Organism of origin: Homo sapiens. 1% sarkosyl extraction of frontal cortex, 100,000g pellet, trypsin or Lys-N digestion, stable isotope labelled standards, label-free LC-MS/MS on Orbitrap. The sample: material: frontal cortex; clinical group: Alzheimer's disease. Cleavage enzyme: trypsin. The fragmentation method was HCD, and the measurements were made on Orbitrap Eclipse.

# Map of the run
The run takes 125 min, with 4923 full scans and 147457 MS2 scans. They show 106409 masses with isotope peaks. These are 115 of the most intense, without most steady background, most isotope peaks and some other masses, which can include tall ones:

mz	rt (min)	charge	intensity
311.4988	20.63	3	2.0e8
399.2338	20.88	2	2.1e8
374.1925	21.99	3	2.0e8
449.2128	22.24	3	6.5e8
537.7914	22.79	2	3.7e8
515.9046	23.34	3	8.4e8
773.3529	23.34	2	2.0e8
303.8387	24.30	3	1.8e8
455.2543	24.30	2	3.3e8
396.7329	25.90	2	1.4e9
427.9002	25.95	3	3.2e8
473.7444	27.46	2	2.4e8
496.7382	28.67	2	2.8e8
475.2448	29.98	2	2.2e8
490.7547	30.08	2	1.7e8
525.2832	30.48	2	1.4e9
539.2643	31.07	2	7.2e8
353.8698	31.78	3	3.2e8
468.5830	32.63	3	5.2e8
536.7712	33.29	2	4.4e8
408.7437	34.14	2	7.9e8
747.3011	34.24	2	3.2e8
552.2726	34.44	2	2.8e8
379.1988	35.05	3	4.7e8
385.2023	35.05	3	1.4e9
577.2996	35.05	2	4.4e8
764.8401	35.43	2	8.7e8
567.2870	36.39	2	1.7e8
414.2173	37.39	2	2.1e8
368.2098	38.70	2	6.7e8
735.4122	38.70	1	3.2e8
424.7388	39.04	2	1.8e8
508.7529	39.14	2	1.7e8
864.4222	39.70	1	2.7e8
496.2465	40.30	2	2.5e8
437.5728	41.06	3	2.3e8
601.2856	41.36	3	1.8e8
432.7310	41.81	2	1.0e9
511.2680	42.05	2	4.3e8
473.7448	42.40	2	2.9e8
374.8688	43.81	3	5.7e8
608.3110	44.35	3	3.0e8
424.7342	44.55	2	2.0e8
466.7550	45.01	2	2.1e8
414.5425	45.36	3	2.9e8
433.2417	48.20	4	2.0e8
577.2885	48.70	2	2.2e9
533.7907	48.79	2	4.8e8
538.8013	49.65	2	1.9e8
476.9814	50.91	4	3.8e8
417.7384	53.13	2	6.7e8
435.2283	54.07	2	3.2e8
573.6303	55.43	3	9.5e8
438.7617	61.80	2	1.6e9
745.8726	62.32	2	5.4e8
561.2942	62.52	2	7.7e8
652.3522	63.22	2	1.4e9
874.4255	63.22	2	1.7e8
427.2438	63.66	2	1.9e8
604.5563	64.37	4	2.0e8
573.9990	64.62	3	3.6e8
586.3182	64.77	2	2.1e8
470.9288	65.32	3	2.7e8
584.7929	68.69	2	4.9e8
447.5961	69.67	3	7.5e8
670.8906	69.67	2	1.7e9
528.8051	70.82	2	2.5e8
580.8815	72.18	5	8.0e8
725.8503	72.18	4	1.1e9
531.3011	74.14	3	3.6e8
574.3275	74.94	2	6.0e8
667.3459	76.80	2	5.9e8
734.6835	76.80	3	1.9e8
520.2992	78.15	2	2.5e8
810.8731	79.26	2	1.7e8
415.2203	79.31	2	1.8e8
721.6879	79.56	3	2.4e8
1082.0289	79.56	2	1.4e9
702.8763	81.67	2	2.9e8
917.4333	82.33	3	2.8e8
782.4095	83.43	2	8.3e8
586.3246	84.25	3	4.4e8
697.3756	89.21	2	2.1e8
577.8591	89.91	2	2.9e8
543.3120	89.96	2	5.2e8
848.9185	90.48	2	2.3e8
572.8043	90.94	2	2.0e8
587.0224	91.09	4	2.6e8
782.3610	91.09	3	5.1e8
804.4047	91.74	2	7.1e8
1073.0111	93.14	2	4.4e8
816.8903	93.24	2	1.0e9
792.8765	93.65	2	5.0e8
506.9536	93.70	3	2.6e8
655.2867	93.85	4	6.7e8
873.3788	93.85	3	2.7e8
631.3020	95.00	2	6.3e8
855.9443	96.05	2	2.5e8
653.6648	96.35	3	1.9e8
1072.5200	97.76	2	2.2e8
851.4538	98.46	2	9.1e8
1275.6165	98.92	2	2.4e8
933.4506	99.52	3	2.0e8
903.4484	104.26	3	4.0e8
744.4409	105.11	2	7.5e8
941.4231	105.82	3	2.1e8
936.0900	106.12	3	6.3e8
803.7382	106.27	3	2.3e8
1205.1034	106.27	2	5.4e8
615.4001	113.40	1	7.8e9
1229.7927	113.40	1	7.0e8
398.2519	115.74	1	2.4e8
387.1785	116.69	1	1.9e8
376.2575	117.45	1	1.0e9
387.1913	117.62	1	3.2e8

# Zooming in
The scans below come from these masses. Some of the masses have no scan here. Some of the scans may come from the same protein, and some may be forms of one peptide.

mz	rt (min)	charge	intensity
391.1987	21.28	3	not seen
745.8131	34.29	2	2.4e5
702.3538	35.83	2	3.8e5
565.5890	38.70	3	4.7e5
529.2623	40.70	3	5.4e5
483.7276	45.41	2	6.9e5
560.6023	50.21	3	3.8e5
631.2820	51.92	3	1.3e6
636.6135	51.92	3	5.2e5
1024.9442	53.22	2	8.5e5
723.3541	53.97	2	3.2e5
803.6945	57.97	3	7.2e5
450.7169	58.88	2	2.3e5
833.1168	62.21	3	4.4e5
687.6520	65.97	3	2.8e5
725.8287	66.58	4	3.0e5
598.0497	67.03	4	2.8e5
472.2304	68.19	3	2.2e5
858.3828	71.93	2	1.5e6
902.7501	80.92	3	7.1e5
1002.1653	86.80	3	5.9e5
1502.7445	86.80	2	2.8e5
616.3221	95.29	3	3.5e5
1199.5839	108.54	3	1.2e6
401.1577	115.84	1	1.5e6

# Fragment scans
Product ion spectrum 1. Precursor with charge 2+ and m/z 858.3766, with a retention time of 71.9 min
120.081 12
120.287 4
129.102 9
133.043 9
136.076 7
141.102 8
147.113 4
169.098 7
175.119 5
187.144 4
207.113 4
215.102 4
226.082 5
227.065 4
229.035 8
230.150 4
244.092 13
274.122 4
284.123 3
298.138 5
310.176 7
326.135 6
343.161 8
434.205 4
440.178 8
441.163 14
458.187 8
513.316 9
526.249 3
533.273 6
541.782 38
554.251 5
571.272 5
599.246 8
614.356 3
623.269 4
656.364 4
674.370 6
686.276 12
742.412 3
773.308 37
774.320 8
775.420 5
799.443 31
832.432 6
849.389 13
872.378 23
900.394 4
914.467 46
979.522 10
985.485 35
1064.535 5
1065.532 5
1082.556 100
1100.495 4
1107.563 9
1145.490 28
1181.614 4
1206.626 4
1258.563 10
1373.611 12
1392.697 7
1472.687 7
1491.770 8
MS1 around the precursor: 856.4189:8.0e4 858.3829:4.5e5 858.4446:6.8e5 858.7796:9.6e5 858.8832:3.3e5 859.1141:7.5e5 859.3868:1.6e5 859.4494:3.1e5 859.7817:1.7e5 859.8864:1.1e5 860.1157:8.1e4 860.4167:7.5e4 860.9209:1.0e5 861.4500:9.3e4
Ion assignments: {"147.113": "y1 +K", "310.176": "y2 +Y", "599.246": "y4 +C(cam)E", "686.276": "y5 +S", "773.308": "y6 +S", "872.378": "y7 +V", "985.485": "y8 +L", "1145.490": "y9 +C(cam)", "1258.563": "y10 +L", "1373.611": "y11 +D", "1472.687": "y12 +V", "244.092": "b2 +QD", "343.161": "b3 +V", "458.187": "b4 +D", "571.272": "b5 +L", "129.102": "y1-H2O", "226.082": "b2-H2O", "227.065": "b2-NH3", "326.135": "b3-NH3", "440.178": "b4-H2O", "441.163": "b4-NH3", "554.251": "b5-NH3", "1100.495": "b10-NH3", "849.389": "parent-H2O²⁺", "215.102": "DV internal", "274.122": "LC(cam) internal", "133.043": "imm(C(cam))", "136.076": "imm(Y)"}
Assignment: QDVDLC(cam)LVSSC(cam)EYK [90%]
Protein: Microtubule-associated protein 1B (MAP1B, P46821)

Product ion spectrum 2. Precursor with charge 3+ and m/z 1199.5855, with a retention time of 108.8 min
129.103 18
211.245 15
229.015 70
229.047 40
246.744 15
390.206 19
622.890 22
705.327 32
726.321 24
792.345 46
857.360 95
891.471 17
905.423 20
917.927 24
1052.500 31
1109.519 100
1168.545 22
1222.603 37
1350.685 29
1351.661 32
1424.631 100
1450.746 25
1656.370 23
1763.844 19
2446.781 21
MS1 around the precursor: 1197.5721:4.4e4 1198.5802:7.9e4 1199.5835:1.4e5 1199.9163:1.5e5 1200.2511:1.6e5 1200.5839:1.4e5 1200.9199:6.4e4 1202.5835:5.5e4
Ion assignments: {"390.206": "y3 +QSR", "705.327": "y6 +EAD", "792.345": "y7 +S", "905.423": "y8 +I", "1052.500": "y9 +F", "1109.519": "y10 +G", "1222.603": "y11 +L", "1350.685": "y12 +Q", "726.321": "b6", "857.360": "b7 +M", "1424.631": "b12", "917.927": "b16²⁺"}
Assignment: HLSC(cam)DLMPNENIPELAAELVQLGFISEADQSR [90%]
Protein: Nuclear receptor-binding protein (NRBP1, Q9UHY1)

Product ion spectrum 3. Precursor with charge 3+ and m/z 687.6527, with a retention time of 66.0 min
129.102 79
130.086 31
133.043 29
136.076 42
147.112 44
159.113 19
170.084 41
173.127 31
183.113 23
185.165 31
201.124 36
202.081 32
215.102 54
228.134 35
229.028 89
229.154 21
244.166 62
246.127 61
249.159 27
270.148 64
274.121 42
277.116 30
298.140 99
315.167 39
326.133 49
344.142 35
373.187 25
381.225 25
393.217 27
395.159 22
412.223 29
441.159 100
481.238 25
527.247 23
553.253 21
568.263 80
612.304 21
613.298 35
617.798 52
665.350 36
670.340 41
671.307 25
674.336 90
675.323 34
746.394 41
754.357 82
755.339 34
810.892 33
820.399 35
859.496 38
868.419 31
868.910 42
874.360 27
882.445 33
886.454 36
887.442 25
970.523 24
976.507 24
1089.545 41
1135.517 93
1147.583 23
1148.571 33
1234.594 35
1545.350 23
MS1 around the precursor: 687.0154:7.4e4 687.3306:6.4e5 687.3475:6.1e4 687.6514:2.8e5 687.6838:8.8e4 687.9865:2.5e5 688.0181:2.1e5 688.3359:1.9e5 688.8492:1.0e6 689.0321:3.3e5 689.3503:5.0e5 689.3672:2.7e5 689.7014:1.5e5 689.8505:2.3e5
Ion assignments: {"147.112": "y1 +K", "244.166": "y2 +P", "381.225": "y3 +H", "481.238": "y7²⁺", "1135.517": "y9 +SS", "568.263": "y9²⁺", "1234.594": "y10 +V", "617.798": "y10²⁺", "674.336": "y11²⁺ +L", "754.357": "y12²⁺ +C(cam)", "810.892": "y13²⁺ +L", "868.419": "y14²⁺ +D", "326.133": "b3 +(pyro)-QDV", "441.159": "b4 +D", "129.102": "y1-H2O", "130.086": "y1-NH3", "298.140": "a3", "133.043": "imm(C(cam))", "136.076": "imm(Y)"}
Assignment: (pyro)-QDVDLC(cam)LVSSC(cam)EYKHPK [99%]
Protein: Microtubule-associated protein 1B (MAP1B, P46821)

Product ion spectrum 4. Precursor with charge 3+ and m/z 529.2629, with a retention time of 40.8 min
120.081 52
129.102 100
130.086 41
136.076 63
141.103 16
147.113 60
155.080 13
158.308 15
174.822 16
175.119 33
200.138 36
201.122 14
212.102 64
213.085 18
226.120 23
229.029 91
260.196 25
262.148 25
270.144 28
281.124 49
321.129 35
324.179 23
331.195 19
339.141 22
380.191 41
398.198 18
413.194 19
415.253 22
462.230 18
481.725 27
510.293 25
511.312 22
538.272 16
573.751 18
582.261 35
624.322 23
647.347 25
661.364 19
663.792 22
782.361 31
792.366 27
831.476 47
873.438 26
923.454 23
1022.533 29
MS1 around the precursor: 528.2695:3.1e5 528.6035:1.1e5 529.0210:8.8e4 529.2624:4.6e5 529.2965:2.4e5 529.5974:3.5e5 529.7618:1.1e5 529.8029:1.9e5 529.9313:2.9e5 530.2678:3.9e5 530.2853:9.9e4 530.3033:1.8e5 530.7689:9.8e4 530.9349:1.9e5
Ion assignments: {"147.113": "y1 +K", "260.196": "y2 +L", "510.293": "y4 +SY", "647.347": "y5 +H", "324.179": "y5²⁺", "923.454": "y7 +EF", "462.230": "y7²⁺", "1022.533": "y8 +V", "624.322": "y10²⁺ +PQ", "339.141": "b3 +SNH", "792.366": "b7", "582.261": "b10²⁺ +FHS", "663.792": "b11²⁺ +Y", "129.102": "y1-H2O", "130.086": "y1-NH3", "321.129": "b3-H2O", "573.751": "b10-NH3²⁺", "226.120": "PQ internal", "120.081": "imm(F)", "136.076": "imm(Y)"}
Assignment: SNHPQVEFHSYLK [99%]
Protein: Cysteine/serine-rich nuclear protein 3 (CSRNP3, Q8WYN3)

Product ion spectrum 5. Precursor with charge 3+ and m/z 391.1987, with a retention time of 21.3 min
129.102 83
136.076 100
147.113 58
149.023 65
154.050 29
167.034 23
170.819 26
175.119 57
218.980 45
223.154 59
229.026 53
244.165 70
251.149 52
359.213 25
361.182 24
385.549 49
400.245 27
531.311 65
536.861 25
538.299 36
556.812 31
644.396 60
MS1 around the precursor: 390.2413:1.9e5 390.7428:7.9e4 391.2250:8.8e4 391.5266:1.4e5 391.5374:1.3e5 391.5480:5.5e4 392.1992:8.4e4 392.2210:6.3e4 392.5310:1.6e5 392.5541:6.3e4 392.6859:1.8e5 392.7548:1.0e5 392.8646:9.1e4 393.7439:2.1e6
Ion assignments: no assignments
Assignment: no peptide assigned

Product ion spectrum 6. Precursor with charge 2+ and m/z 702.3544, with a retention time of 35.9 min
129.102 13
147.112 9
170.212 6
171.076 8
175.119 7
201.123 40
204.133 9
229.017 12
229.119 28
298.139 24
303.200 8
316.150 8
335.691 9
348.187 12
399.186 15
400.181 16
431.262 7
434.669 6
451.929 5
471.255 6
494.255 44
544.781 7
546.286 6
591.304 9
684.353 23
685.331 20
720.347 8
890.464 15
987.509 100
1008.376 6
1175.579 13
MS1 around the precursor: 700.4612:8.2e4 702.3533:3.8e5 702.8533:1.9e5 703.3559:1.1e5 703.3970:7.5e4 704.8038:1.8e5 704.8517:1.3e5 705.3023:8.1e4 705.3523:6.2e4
Ion assignments: {"147.112": "y1 +K", "204.133": "y2 +G", "348.187": "y4 +SG", "591.304": "y6 +KD", "720.347": "y7 +E", "890.464": "y9 +GL", "987.509": "y10 +P", "494.255": "y10²⁺", "544.781": "y11²⁺ +T", "1175.579": "y12 +S", "229.119": "b2 +DL", "316.150": "b3 +S", "684.353": "b7", "471.255": "b9²⁺ +EK", "129.102": "y1-H2O", "298.139": "b3-H2O", "399.186": "b4-H2O", "201.123": "a2"}
Assignment: DLSTPGLEKDSGGK [99%]
Protein: Microtubule-associated protein 1B (MAP1B, P46821)

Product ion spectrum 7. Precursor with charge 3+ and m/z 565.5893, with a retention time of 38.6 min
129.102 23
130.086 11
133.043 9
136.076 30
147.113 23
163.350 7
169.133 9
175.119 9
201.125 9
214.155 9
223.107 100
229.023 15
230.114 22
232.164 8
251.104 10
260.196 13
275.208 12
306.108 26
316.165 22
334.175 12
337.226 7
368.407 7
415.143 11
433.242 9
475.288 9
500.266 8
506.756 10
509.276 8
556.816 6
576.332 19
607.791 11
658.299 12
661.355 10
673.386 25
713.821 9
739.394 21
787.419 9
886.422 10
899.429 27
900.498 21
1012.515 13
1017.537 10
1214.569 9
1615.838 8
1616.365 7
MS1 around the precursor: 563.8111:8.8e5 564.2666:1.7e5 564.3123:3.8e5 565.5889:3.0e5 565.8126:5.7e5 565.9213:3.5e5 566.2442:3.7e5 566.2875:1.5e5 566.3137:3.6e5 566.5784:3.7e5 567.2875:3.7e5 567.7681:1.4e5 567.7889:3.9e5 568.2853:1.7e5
Ion assignments: {"147.113": "y1 +K", "275.208": "y2 +K", "475.288": "y4 +AE", "576.332": "y5 +T", "739.394": "y6 +Y", "899.429": "y7 +C(cam)", "1012.515": "y8 +L", "506.756": "y8²⁺", "1214.569": "y10 +SD", "607.791": "y10²⁺", "251.104": "b2 +SY", "129.102": "y1-H2O", "130.086": "y1-NH3", "223.107": "a2", "133.043": "imm(C(cam))", "136.076": "imm(Y)"}
Assignment: SYETSDLC(cam)YTAEKK [99%]
Protein: Microtubule-associated protein 1B (MAP1B, P46821)

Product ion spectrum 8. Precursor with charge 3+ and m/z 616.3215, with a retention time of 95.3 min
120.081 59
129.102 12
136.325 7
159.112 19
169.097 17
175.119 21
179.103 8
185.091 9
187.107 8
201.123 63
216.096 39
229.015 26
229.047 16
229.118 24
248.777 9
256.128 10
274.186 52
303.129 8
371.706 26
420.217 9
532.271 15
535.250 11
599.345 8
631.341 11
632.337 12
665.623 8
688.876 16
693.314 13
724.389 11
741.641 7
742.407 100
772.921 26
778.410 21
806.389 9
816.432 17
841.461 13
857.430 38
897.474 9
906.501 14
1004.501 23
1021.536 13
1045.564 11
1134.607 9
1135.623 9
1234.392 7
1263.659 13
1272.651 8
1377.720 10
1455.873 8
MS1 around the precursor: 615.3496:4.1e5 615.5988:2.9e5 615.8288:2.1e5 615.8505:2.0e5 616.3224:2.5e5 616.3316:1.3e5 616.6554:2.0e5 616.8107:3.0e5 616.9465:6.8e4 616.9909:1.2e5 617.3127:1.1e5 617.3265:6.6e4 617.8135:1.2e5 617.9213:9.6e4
Ion assignments: {"175.119": "y1 +R", "274.186": "y2 +V", "631.341": "y5 +LED", "778.410": "y6 +F", "906.501": "y7 +K", "1021.536": "y8 +D", "1134.607": "y9 +L", "1263.659": "y10 +E", "632.337": "y10²⁺", "688.876": "y11²⁺ +L", "724.389": "y12²⁺ +A", "772.921": "y13²⁺ +P", "816.432": "y14²⁺ +S", "216.096": "b2 +SQ", "303.129": "b3 +S", "1004.501": "y8-NH3", "256.128": "SPA internal", "120.081": "imm(F)"}
Assignment: SQSPALELDKFLEDVR [99%]
Protein: Nuclear receptor-binding protein (NRBP1, Q9UHY1)

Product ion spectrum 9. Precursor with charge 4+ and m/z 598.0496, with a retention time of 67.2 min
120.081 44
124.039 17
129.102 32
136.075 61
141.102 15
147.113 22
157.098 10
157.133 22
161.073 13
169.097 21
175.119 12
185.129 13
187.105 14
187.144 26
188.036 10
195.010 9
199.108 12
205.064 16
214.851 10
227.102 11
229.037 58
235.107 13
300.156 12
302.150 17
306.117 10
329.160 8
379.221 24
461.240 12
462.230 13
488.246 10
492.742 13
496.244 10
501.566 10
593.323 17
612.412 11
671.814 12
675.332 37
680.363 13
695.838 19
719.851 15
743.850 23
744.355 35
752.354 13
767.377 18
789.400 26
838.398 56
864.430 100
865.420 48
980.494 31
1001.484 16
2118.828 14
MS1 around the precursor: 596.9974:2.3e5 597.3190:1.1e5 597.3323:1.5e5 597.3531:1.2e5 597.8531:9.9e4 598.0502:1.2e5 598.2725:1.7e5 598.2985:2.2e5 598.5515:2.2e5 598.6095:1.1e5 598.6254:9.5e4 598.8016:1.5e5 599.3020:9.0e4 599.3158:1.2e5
Ion assignments: {"175.119": "y1 +R", "593.323": "y5", "767.377": "y7 +SS", "864.430": "y8 +P", "719.851": "y13²⁺", "461.240": "b5", "675.332": "b7 +VD", "838.398": "b8 +Y", "199.108": "b2-NH3", "300.156": "b3-NH3", "329.160": "b7-H2O²⁺", "120.081": "imm(F)", "136.075": "imm(Y)"}
Assignment: KSTGSVDYLALDFQPSSPSPHR [90%]
Protein: GRB2-associated-binding protein 2 (GAB2, Q9UQC2)

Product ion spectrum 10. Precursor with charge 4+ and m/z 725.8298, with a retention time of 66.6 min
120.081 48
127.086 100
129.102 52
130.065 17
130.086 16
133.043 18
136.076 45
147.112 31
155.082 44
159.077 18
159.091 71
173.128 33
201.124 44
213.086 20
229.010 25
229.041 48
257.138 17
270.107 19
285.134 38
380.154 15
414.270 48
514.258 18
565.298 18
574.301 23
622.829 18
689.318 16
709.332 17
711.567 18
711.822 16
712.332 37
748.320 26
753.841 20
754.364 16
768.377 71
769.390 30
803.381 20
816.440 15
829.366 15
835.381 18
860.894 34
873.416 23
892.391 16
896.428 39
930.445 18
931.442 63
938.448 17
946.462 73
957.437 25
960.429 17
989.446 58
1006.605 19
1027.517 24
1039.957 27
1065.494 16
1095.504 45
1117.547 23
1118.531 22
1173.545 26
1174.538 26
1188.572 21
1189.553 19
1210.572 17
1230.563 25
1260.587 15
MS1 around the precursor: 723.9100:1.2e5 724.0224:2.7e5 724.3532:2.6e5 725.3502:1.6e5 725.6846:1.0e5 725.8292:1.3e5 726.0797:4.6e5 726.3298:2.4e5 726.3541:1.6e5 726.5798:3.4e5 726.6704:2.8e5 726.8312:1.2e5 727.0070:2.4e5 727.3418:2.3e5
Ion assignments: {"147.112": "y1 +K", "414.270": "y4 +PGL", "574.301": "y5 +C(cam)", "768.377": "y7 +GH", "931.442": "y8 +Y", "1188.572": "y10 +AW", "155.082": "b2 +GP", "270.107": "b3 +N(deam)", "712.332": "b9", "892.391": "b19²⁺", "129.102": "y1-H2O", "130.086": "y1-NH3", "380.154": "b5-H2O", "127.086": "a2", "120.081": "imm(F)", "133.043": "imm(C(cam))", "136.076": "imm(Y)", "159.091": "imm(W)"}
Assignment: GPN(deam)GASAGVAAQHSQC(cam)FAAWYGHC(cam)PGLK [85%]
Protein: Pyruvate dehydrogenase E1 component subunit beta, mitochondrial (PDHB, P11177)

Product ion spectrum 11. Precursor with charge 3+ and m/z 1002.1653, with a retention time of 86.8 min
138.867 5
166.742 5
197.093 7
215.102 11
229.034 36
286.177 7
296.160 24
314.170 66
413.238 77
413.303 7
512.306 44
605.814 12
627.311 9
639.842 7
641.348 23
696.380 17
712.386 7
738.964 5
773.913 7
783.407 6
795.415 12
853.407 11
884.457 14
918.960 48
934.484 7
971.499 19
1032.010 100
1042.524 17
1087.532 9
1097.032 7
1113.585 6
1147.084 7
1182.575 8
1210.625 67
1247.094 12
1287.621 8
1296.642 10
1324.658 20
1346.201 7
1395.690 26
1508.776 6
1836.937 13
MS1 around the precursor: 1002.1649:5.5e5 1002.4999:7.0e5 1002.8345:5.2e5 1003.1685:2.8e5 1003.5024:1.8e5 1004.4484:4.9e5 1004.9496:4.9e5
Ion assignments: {"696.380": "y6", "783.407": "y7 +S", "884.457": "y8 +T", "971.499": "y9 +S", "1042.524": "y10 +A", "1210.625": "y12 +PA", "605.814": "y12²⁺", "1324.658": "y13 +N", "1395.690": "y14 +A", "1508.776": "y15 +I", "1836.937": "y19", "918.960": "y19²⁺", "1032.010": "y21²⁺ +PE", "1182.575": "y24²⁺ +ATE", "1247.094": "y25²⁺ +E", "1296.642": "y26²⁺ +V", "215.102": "b2 +(ac)-AT", "314.170": "b3 +V", "413.238": "b4 +V", "512.306": "b5 +V", "641.348": "b6 +E", "712.386": "b7 +A", "1087.532": "y22-H2O²⁺", "1287.621": "y26-H2O²⁺", "197.093": "b2-H2O", "296.160": "b3-H2O", "795.415": "b8-H2O", "286.177": "a3"}
Assignment: (ac)-ATVVVEATEPEPSGSIANPAASTSPSLSHR [99%]
Protein: Microtubule-associated protein 1B (MAP1B, P46821)

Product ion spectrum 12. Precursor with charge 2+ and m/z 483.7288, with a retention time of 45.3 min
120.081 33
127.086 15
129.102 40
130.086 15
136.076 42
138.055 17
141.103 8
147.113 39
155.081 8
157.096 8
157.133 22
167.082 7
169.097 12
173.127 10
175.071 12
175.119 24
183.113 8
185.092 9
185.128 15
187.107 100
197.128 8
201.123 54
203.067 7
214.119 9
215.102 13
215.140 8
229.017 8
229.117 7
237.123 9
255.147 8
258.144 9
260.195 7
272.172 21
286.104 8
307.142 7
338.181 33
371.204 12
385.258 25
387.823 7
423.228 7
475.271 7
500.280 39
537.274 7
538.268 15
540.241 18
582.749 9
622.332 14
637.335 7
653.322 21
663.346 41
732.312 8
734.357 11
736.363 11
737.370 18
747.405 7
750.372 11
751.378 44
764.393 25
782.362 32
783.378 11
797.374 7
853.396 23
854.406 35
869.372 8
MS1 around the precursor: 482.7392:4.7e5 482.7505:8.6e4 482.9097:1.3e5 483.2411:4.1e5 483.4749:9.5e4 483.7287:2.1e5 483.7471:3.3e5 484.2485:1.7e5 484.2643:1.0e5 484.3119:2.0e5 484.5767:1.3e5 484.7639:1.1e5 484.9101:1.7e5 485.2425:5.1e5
Ion assignments: {"175.119": "y1 +R", "272.172": "y2 +P", "385.258": "y3 +L", "500.280": "y4 +D", "663.346": "y5 +Y", "764.393": "y6 +T", "203.067": "b2 +DS", "255.147": "y2-NH3", "286.104": "b3-H2O", "175.071": "a2", "136.076": "imm(Y)"}
Assignment: DSTYDLPR [99%]
Protein: GRB2-associated-binding protein 2 (GAB2, Q9UQC2)

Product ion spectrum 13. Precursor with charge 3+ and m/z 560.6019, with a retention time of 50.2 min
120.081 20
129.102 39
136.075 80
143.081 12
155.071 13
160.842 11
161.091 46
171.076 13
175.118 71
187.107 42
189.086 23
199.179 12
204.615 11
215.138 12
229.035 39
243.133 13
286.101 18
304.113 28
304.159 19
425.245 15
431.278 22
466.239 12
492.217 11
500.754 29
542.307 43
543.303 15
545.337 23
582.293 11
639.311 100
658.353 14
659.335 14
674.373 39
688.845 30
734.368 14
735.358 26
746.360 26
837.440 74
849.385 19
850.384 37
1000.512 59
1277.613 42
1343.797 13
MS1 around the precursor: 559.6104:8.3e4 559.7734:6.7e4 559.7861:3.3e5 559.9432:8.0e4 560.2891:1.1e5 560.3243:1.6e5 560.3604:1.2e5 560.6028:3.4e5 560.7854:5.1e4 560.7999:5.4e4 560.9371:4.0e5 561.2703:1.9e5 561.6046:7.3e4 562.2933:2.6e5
Ion assignments: {"175.118": "y1 +R", "304.159": "y2 +E", "545.337": "y4 +KI", "674.373": "y5 +E", "837.440": "y6 +Y", "1000.512": "y7 +Y", "500.754": "y7²⁺", "582.293": "y8²⁺ +Y", "1277.613": "y10 +GG", "639.311": "y10²⁺", "688.845": "y11²⁺ +V", "746.360": "y12²⁺ +D", "189.086": "b2 +TS", "304.113": "b3 +D", "171.076": "b2-H2O", "286.101": "b3-H2O", "161.091": "a2", "215.138": "IE-CO internal", "243.133": "IE internal", "136.075": "imm(Y)"}
Assignment: TSDVGGYYYEKIER [99%]
Protein: Microtubule-associated protein 1B (MAP1B, P46821)

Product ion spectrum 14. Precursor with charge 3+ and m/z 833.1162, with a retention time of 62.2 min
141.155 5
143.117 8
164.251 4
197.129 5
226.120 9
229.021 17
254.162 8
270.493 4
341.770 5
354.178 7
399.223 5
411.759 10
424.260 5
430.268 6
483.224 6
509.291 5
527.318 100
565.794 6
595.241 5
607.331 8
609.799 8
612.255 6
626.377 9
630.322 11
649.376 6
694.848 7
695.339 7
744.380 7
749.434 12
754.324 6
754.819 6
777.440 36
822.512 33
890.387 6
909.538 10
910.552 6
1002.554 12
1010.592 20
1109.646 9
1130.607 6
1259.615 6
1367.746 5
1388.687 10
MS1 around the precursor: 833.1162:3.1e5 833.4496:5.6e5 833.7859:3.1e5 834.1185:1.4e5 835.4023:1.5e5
Ion assignments: {"430.268": "y4", "527.318": "y5 +P", "626.377": "y6 +V", "822.512": "y8 +PV", "411.759": "y8²⁺", "909.538": "y9 +S", "1010.592": "y10 +T", "1109.646": "y11 +V", "1367.746": "y13 +EE", "424.260": "b4", "649.376": "b6 +PQ", "777.440": "b7 +Q", "1002.554": "b9 +PQ", "1130.607": "b10 +Q", "630.322": "b11²⁺ +E", "1388.687": "b12 +E", "694.848": "b12²⁺", "744.380": "b13²⁺ +V", "143.117": "a2", "197.129": "PV internal", "226.120": "PQ internal", "254.162": "PR internal", "354.178": "PQQ internal", "607.331": "PRPQQ internal"}
Assignment: GLPRPQQPQQEEVTSPVVPPSVK [99%]
Protein: Nuclear receptor-binding protein (NRBP1, Q9UHY1)

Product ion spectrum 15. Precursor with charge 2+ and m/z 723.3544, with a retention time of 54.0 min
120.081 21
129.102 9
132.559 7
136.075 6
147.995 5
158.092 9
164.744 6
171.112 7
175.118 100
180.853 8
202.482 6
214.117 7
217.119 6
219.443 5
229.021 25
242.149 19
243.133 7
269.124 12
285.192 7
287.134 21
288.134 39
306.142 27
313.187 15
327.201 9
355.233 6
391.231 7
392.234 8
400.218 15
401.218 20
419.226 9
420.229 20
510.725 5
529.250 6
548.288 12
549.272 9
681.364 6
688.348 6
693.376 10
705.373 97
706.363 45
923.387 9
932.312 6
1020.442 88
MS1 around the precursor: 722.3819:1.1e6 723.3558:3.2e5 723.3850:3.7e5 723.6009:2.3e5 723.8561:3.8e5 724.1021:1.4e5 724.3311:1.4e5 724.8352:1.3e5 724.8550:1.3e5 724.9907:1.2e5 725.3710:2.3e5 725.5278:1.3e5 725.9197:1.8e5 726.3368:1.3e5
Ion assignments: {"175.118": "y1 +R", "923.387": "y8", "1020.442": "y9 +P", "510.725": "y9²⁺", "171.112": "b2 +VA", "242.149": "b3 +A", "313.187": "b4 +A", "158.092": "y1-NH3", "693.376": "b8-H2O", "285.192": "a4", "214.117": "AAA internal", "327.201": "AAAL internal"}
Assignment: VAAALPGMESTQDR [90%]
Protein: Ras-related protein Rab-6A (RAB6A, P20340)

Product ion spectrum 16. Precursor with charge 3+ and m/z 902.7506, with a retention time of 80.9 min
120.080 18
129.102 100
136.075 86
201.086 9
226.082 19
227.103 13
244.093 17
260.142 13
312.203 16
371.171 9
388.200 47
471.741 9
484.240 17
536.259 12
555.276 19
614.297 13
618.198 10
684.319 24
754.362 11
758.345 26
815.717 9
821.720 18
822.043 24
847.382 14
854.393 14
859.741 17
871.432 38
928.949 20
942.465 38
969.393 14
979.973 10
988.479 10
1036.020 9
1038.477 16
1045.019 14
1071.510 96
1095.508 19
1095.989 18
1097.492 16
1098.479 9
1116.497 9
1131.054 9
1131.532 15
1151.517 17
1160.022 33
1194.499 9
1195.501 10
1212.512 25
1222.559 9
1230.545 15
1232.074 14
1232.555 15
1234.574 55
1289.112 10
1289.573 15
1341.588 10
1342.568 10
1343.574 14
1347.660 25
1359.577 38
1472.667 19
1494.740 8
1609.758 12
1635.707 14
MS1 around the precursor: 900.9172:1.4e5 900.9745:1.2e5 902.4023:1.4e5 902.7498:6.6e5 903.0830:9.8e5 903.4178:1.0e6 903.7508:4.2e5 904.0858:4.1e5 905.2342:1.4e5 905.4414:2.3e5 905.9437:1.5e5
Ion assignments: no assignments
Assignment: unidentified

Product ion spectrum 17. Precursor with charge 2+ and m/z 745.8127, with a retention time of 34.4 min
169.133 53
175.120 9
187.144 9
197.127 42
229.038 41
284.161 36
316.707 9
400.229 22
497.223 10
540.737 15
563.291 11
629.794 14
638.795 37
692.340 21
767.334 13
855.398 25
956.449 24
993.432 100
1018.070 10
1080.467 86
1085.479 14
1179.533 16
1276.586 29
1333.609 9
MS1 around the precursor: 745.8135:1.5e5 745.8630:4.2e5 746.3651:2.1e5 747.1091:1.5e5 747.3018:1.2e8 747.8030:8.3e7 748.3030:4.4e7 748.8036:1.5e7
Ion assignments: {"175.120": "y1 +R", "400.229": "y3 +PQ", "563.291": "y4 +Y", "692.340": "y5 +E", "855.398": "y6 +Y", "956.449": "y7 +T", "1085.479": "y8 +E"}
Assignment: ASSC(cam)ETYEYPQR [99%]
Protein: GRB2-associated-binding protein 2 (GAB2, Q9UQC2)
Likely co-fragmented peptide: LTPVSPESSSTEEK [z=2] - y9 993.432, y10 1080.467, y11 1179.533, y12 1276.586

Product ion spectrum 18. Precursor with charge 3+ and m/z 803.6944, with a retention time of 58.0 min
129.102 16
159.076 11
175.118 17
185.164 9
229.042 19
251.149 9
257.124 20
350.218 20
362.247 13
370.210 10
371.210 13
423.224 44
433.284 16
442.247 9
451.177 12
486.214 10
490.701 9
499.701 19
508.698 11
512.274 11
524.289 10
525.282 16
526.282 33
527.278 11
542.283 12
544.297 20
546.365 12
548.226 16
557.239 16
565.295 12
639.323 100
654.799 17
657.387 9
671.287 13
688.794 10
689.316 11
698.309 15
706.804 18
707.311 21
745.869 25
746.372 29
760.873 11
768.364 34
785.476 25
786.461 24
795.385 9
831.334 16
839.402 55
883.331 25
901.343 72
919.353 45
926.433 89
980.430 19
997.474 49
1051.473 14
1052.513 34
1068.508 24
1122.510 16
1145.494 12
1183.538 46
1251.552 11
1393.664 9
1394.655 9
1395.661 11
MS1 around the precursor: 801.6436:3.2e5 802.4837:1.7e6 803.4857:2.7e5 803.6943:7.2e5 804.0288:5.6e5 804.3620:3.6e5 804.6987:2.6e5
Ion assignments: {"175.118": "y1 +R", "639.323": "y5", "768.364": "y6 +E", "839.402": "y7 +A", "926.433": "y8 +S", "997.474": "y9 +A", "1068.508": "y10 +A", "1183.538": "y11 +D", "1393.664": "y13 +PI", "745.869": "y14²⁺ +P", "919.353": "b9", "557.239": "b11²⁺ +PP", "671.287": "b13²⁺ +ID", "706.804": "b14²⁺ +A", "1051.473": "y10-NH3", "901.343": "b9-H2O", "451.177": "b9-H2O²⁺", "499.701": "b10-H2O²⁺", "548.226": "b11-H2O²⁺", "159.076": "AS internal", "423.224": "PPID internal", "565.295": "PPIDAA internal", "707.311": "b14²⁺ isotope", "746.372": "y14²⁺ isotope", "1394.655": "y13 isotope", "1395.661": "y13 2nd isotope"}
Assignment: TATC(cam)HSSSSPPIDAASAEPYGFR [99%]
Protein: Microtubule-associated protein 1B (MAP1B, P46821)

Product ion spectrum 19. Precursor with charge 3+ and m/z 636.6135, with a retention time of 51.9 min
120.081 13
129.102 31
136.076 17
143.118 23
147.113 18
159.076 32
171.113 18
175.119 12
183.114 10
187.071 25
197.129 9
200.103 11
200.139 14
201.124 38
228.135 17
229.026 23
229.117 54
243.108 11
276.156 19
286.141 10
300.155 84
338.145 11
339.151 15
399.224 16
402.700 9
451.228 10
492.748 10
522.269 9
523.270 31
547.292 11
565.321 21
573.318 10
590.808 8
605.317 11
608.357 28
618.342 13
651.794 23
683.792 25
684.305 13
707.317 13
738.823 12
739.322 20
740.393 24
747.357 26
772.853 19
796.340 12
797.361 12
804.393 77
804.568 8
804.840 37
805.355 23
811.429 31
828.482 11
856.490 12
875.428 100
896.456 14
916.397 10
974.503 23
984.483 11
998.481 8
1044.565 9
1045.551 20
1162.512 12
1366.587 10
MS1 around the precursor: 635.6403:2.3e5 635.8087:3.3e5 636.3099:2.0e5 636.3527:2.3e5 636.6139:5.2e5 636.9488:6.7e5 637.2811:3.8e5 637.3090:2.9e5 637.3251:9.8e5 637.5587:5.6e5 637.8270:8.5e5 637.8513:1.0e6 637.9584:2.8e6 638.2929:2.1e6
Ion assignments: {"147.113": "y1 +K", "276.156": "y2 +E", "547.292": "y4 +RD", "1162.512": "y9", "1366.587": "y11 +GM(ox)", "683.792": "y11²⁺", "804.840": "y13²⁺ +NQ", "187.071": "b2 +DA", "300.155": "b3 +I", "129.102": "y1-H2O", "651.794": "y11-CH4SO²⁺", "738.823": "y12-H2O²⁺", "796.340": "y13-NH3²⁺", "159.076": "a2", "739.322": "y12-H2O²⁺ isotope"}
Assignment: DAINQGM(ox)DEELERDEK [90%]
Protein: Pyruvate dehydrogenase E1 component subunit beta, mitochondrial (PDHB, P11177)
Likely co-fragmented peptide: DLAVAGPEM(ox)QVK [z=2] - b2 229.117, b4 399.224, y7 804.393, y8 875.428, y9 974.503

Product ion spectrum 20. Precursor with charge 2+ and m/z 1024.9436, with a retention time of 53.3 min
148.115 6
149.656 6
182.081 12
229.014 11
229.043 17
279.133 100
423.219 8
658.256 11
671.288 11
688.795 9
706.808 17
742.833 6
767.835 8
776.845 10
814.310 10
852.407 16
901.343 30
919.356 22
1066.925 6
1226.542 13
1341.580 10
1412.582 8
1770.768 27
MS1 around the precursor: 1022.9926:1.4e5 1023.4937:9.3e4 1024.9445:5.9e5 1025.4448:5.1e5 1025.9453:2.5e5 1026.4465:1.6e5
Compared with scan 18, this peptide measures about 360.19 Da lighter. The peaks in common include scan 18's b9, b13²⁺ and b14²⁺. Shifted by that mass: that scan's y5 to 279.133 (y2 here).
Ion assignments: {"182.081": "y1 +Y", "279.133": "y2 +P", "658.256": "b6", "919.356": "b9 +SSS", "1226.542": "b12 +PPI", "1341.580": "b13 +D", "671.288": "b13²⁺", "706.808": "b14²⁺ +A", "1770.768": "b18", "814.310": "b8-H2O", "901.343": "b9-H2O", "776.845": "b16-H2O²⁺"}
Assignment: TATC(cam)HSSSSPPIDAASAEPY [90%]
Protein: Microtubule-associated protein 1B (MAP1B, P46821)

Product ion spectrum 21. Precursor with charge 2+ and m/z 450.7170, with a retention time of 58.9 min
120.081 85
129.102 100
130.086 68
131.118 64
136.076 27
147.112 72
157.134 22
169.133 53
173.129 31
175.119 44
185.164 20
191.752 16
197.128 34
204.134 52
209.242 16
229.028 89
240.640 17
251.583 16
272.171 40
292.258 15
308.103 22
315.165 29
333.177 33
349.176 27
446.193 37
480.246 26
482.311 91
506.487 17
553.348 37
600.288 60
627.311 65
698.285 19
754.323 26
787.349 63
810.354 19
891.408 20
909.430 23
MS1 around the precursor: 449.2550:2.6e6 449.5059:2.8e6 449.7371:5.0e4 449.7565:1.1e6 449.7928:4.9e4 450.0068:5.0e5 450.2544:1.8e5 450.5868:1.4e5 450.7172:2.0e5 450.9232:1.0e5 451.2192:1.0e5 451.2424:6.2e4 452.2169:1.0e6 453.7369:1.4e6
Ion assignments: {"147.112": "y1 +K", "204.134": "y2 +G", "333.177": "y3 +E", "480.246": "y4 +F", "627.311": "y5 +F", "787.349": "y6 +C(cam)", "754.323": "b6", "129.102": "y1-H2O", "130.086": "y1-NH3", "315.165": "y3-H2O", "120.081": "imm(F)"}
Assignment: LC(cam)FFEGK [99%]
Protein: Isoform 3 of Microtubule-associated protein 4 (MAP4, P27816-3)

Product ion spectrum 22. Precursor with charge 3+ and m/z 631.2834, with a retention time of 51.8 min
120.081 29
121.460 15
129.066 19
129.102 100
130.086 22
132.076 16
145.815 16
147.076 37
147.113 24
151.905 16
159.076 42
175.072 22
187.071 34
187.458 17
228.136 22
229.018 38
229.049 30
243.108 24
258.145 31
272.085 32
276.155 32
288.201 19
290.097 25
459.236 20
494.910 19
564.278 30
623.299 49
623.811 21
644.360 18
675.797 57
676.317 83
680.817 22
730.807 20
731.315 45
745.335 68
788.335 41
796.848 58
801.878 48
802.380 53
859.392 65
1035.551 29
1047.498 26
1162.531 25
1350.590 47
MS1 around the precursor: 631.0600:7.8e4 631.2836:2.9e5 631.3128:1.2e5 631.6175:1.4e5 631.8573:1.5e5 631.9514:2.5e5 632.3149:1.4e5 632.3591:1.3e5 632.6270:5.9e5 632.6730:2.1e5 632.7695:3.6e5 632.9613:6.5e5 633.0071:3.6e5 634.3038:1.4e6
Against scan 19, the neutral mass is about 15.99 Da lighter. Shared peaks include scan 19's b2, y1, y2 and y9. Shifted by that mass, divided by the ion's charge: that scan's y11 to 1350.590, y11²⁺ to 675.797, y13²⁺ to 796.848.
Ion assignments: {"147.113": "y1 +K", "276.155": "y2 +E", "676.317": "y5 +ERD", "1047.498": "y8 +EEL", "1162.531": "y9 +D", "1350.590": "y11 +GM", "675.797": "y11²⁺", "796.848": "y13²⁺ +NQ", "187.071": "b2 +DA", "129.102": "y1-H2O", "130.086": "y1-NH3", "258.145": "y2-H2O", "731.315": "y12-NH3²⁺", "788.335": "y13-NH3²⁺", "159.076": "a2"}
Assignment: DAINQGMDEELERDEK [99%]
Protein: Pyruvate dehydrogenase E1 component subunit beta, mitochondrial (PDHB, P11177)

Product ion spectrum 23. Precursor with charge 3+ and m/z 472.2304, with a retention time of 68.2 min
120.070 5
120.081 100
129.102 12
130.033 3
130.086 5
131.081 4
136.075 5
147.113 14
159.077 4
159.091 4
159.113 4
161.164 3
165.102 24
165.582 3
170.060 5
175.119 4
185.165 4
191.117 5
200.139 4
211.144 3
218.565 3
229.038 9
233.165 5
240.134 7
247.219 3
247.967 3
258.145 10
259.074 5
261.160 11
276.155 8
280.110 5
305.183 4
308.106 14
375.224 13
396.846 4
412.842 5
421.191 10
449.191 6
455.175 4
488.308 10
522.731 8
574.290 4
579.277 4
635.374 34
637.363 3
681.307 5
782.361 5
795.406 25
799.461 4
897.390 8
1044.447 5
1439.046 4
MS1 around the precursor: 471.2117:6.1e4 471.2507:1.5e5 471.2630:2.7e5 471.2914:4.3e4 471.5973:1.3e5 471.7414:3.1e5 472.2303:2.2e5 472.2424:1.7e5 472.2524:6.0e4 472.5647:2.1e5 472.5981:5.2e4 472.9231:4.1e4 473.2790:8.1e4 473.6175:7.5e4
Ion assignments: {"681.307": "y5", "782.361": "y6 +T", "897.390": "y7 +D", "449.191": "y7²⁺", "1044.447": "y8 +F", "522.731": "y8²⁺", "579.277": "y9²⁺ +L", "159.077": "b2 +AS", "258.145": "b3 +V", "240.134": "b3-H2O", "131.081": "a2", "120.081": "imm(F)"}
Assignment: ASVLFDTM(ox)QHHL [95%]
Protein: Microtubule-associated protein 1B (MAP1B, P46821)

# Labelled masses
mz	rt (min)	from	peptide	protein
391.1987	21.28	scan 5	not assigned	-
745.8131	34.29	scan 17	ASSC(cam)ETYEYPQR	GAB2
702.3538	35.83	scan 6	DLSTPGLEKDSGGK	MAP1B
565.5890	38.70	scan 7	SYETSDLC(cam)YTAEKK	MAP1B
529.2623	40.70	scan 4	SNHPQVEFHSYLK	CSRNP3
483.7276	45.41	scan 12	DSTYDLPR	GAB2
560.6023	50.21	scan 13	TSDVGGYYYEKIER	MAP1B
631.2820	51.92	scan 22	DAINQGMDEELERDEK	PDHB
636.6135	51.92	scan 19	DAINQGM(ox)DEELERDEK	PDHB
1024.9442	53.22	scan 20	TATC(cam)HSSSSPPIDAASAEPY	MAP1B
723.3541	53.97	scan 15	VAAALPGMESTQDR	RAB6A
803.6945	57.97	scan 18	TATC(cam)HSSSSPPIDAASAEPYGFR	MAP1B
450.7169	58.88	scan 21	LC(cam)FFEGK	MAP4
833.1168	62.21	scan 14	GLPRPQQPQQEEVTSPVVPPSVK	NRBP1
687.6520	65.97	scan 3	(pyro)-QDVDLC(cam)LVSSC(cam)EYKHPK	MAP1B
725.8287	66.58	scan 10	GPN(deam)GASAGVAAQHSQC(cam)FAAWYGHC(cam)PGLK	PDHB
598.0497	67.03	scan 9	KSTGSVDYLALDFQPSSPSPHR	GAB2
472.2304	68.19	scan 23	ASVLFDTM(ox)QHHL	MAP1B
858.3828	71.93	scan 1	QDVDLC(cam)LVSSC(cam)EYK	MAP1B
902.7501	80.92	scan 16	not assigned	-
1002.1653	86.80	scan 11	(ac)-ATVVVEATEPEPSGSIANPAASTSPSLSHR	MAP1B
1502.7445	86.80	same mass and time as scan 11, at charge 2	(ac)-ATVVVEATEPEPSGSIANPAASTSPSLSHR	MAP1B
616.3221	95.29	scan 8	SQSPALELDKFLEDVR	NRBP1
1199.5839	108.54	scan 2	HLSC(cam)DLMPNENIPELAAELVQLGFISEADQSR	NRBP1
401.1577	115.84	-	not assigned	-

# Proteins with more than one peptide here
- Scans 1, 3, 6, 7, 11, 13, 18, 20 and 23: 9 peptides of Microtubule-associated protein 1B (MAP1B, P46821). These scans cover residues 2-31, 1811-1845, 1850-1863, 1898-1911, 2058-2071 and 2078-2094 of its 2468 residues.
- Scans 2, 8 and 14: 3 peptides of Nuclear receptor-binding protein (NRBP1, Q9UHY1). These scans cover residues 383-398, 408-430 and 475-506 of its 535 residues.
- Scans 9, 12 and 17: 3 peptides of GRB2-associated-binding protein 2 (GAB2, Q9UQC2). These scans cover residues 263-270, 403-414 and 607-628 of its 676 residues.
- Scans 10, 19 and 22: 2 peptides of Pyruvate dehydrogenase E1 component subunit beta, mitochondrial (PDHB, P11177). These scans cover residues 37-52 and 146-173 of its 359 residues.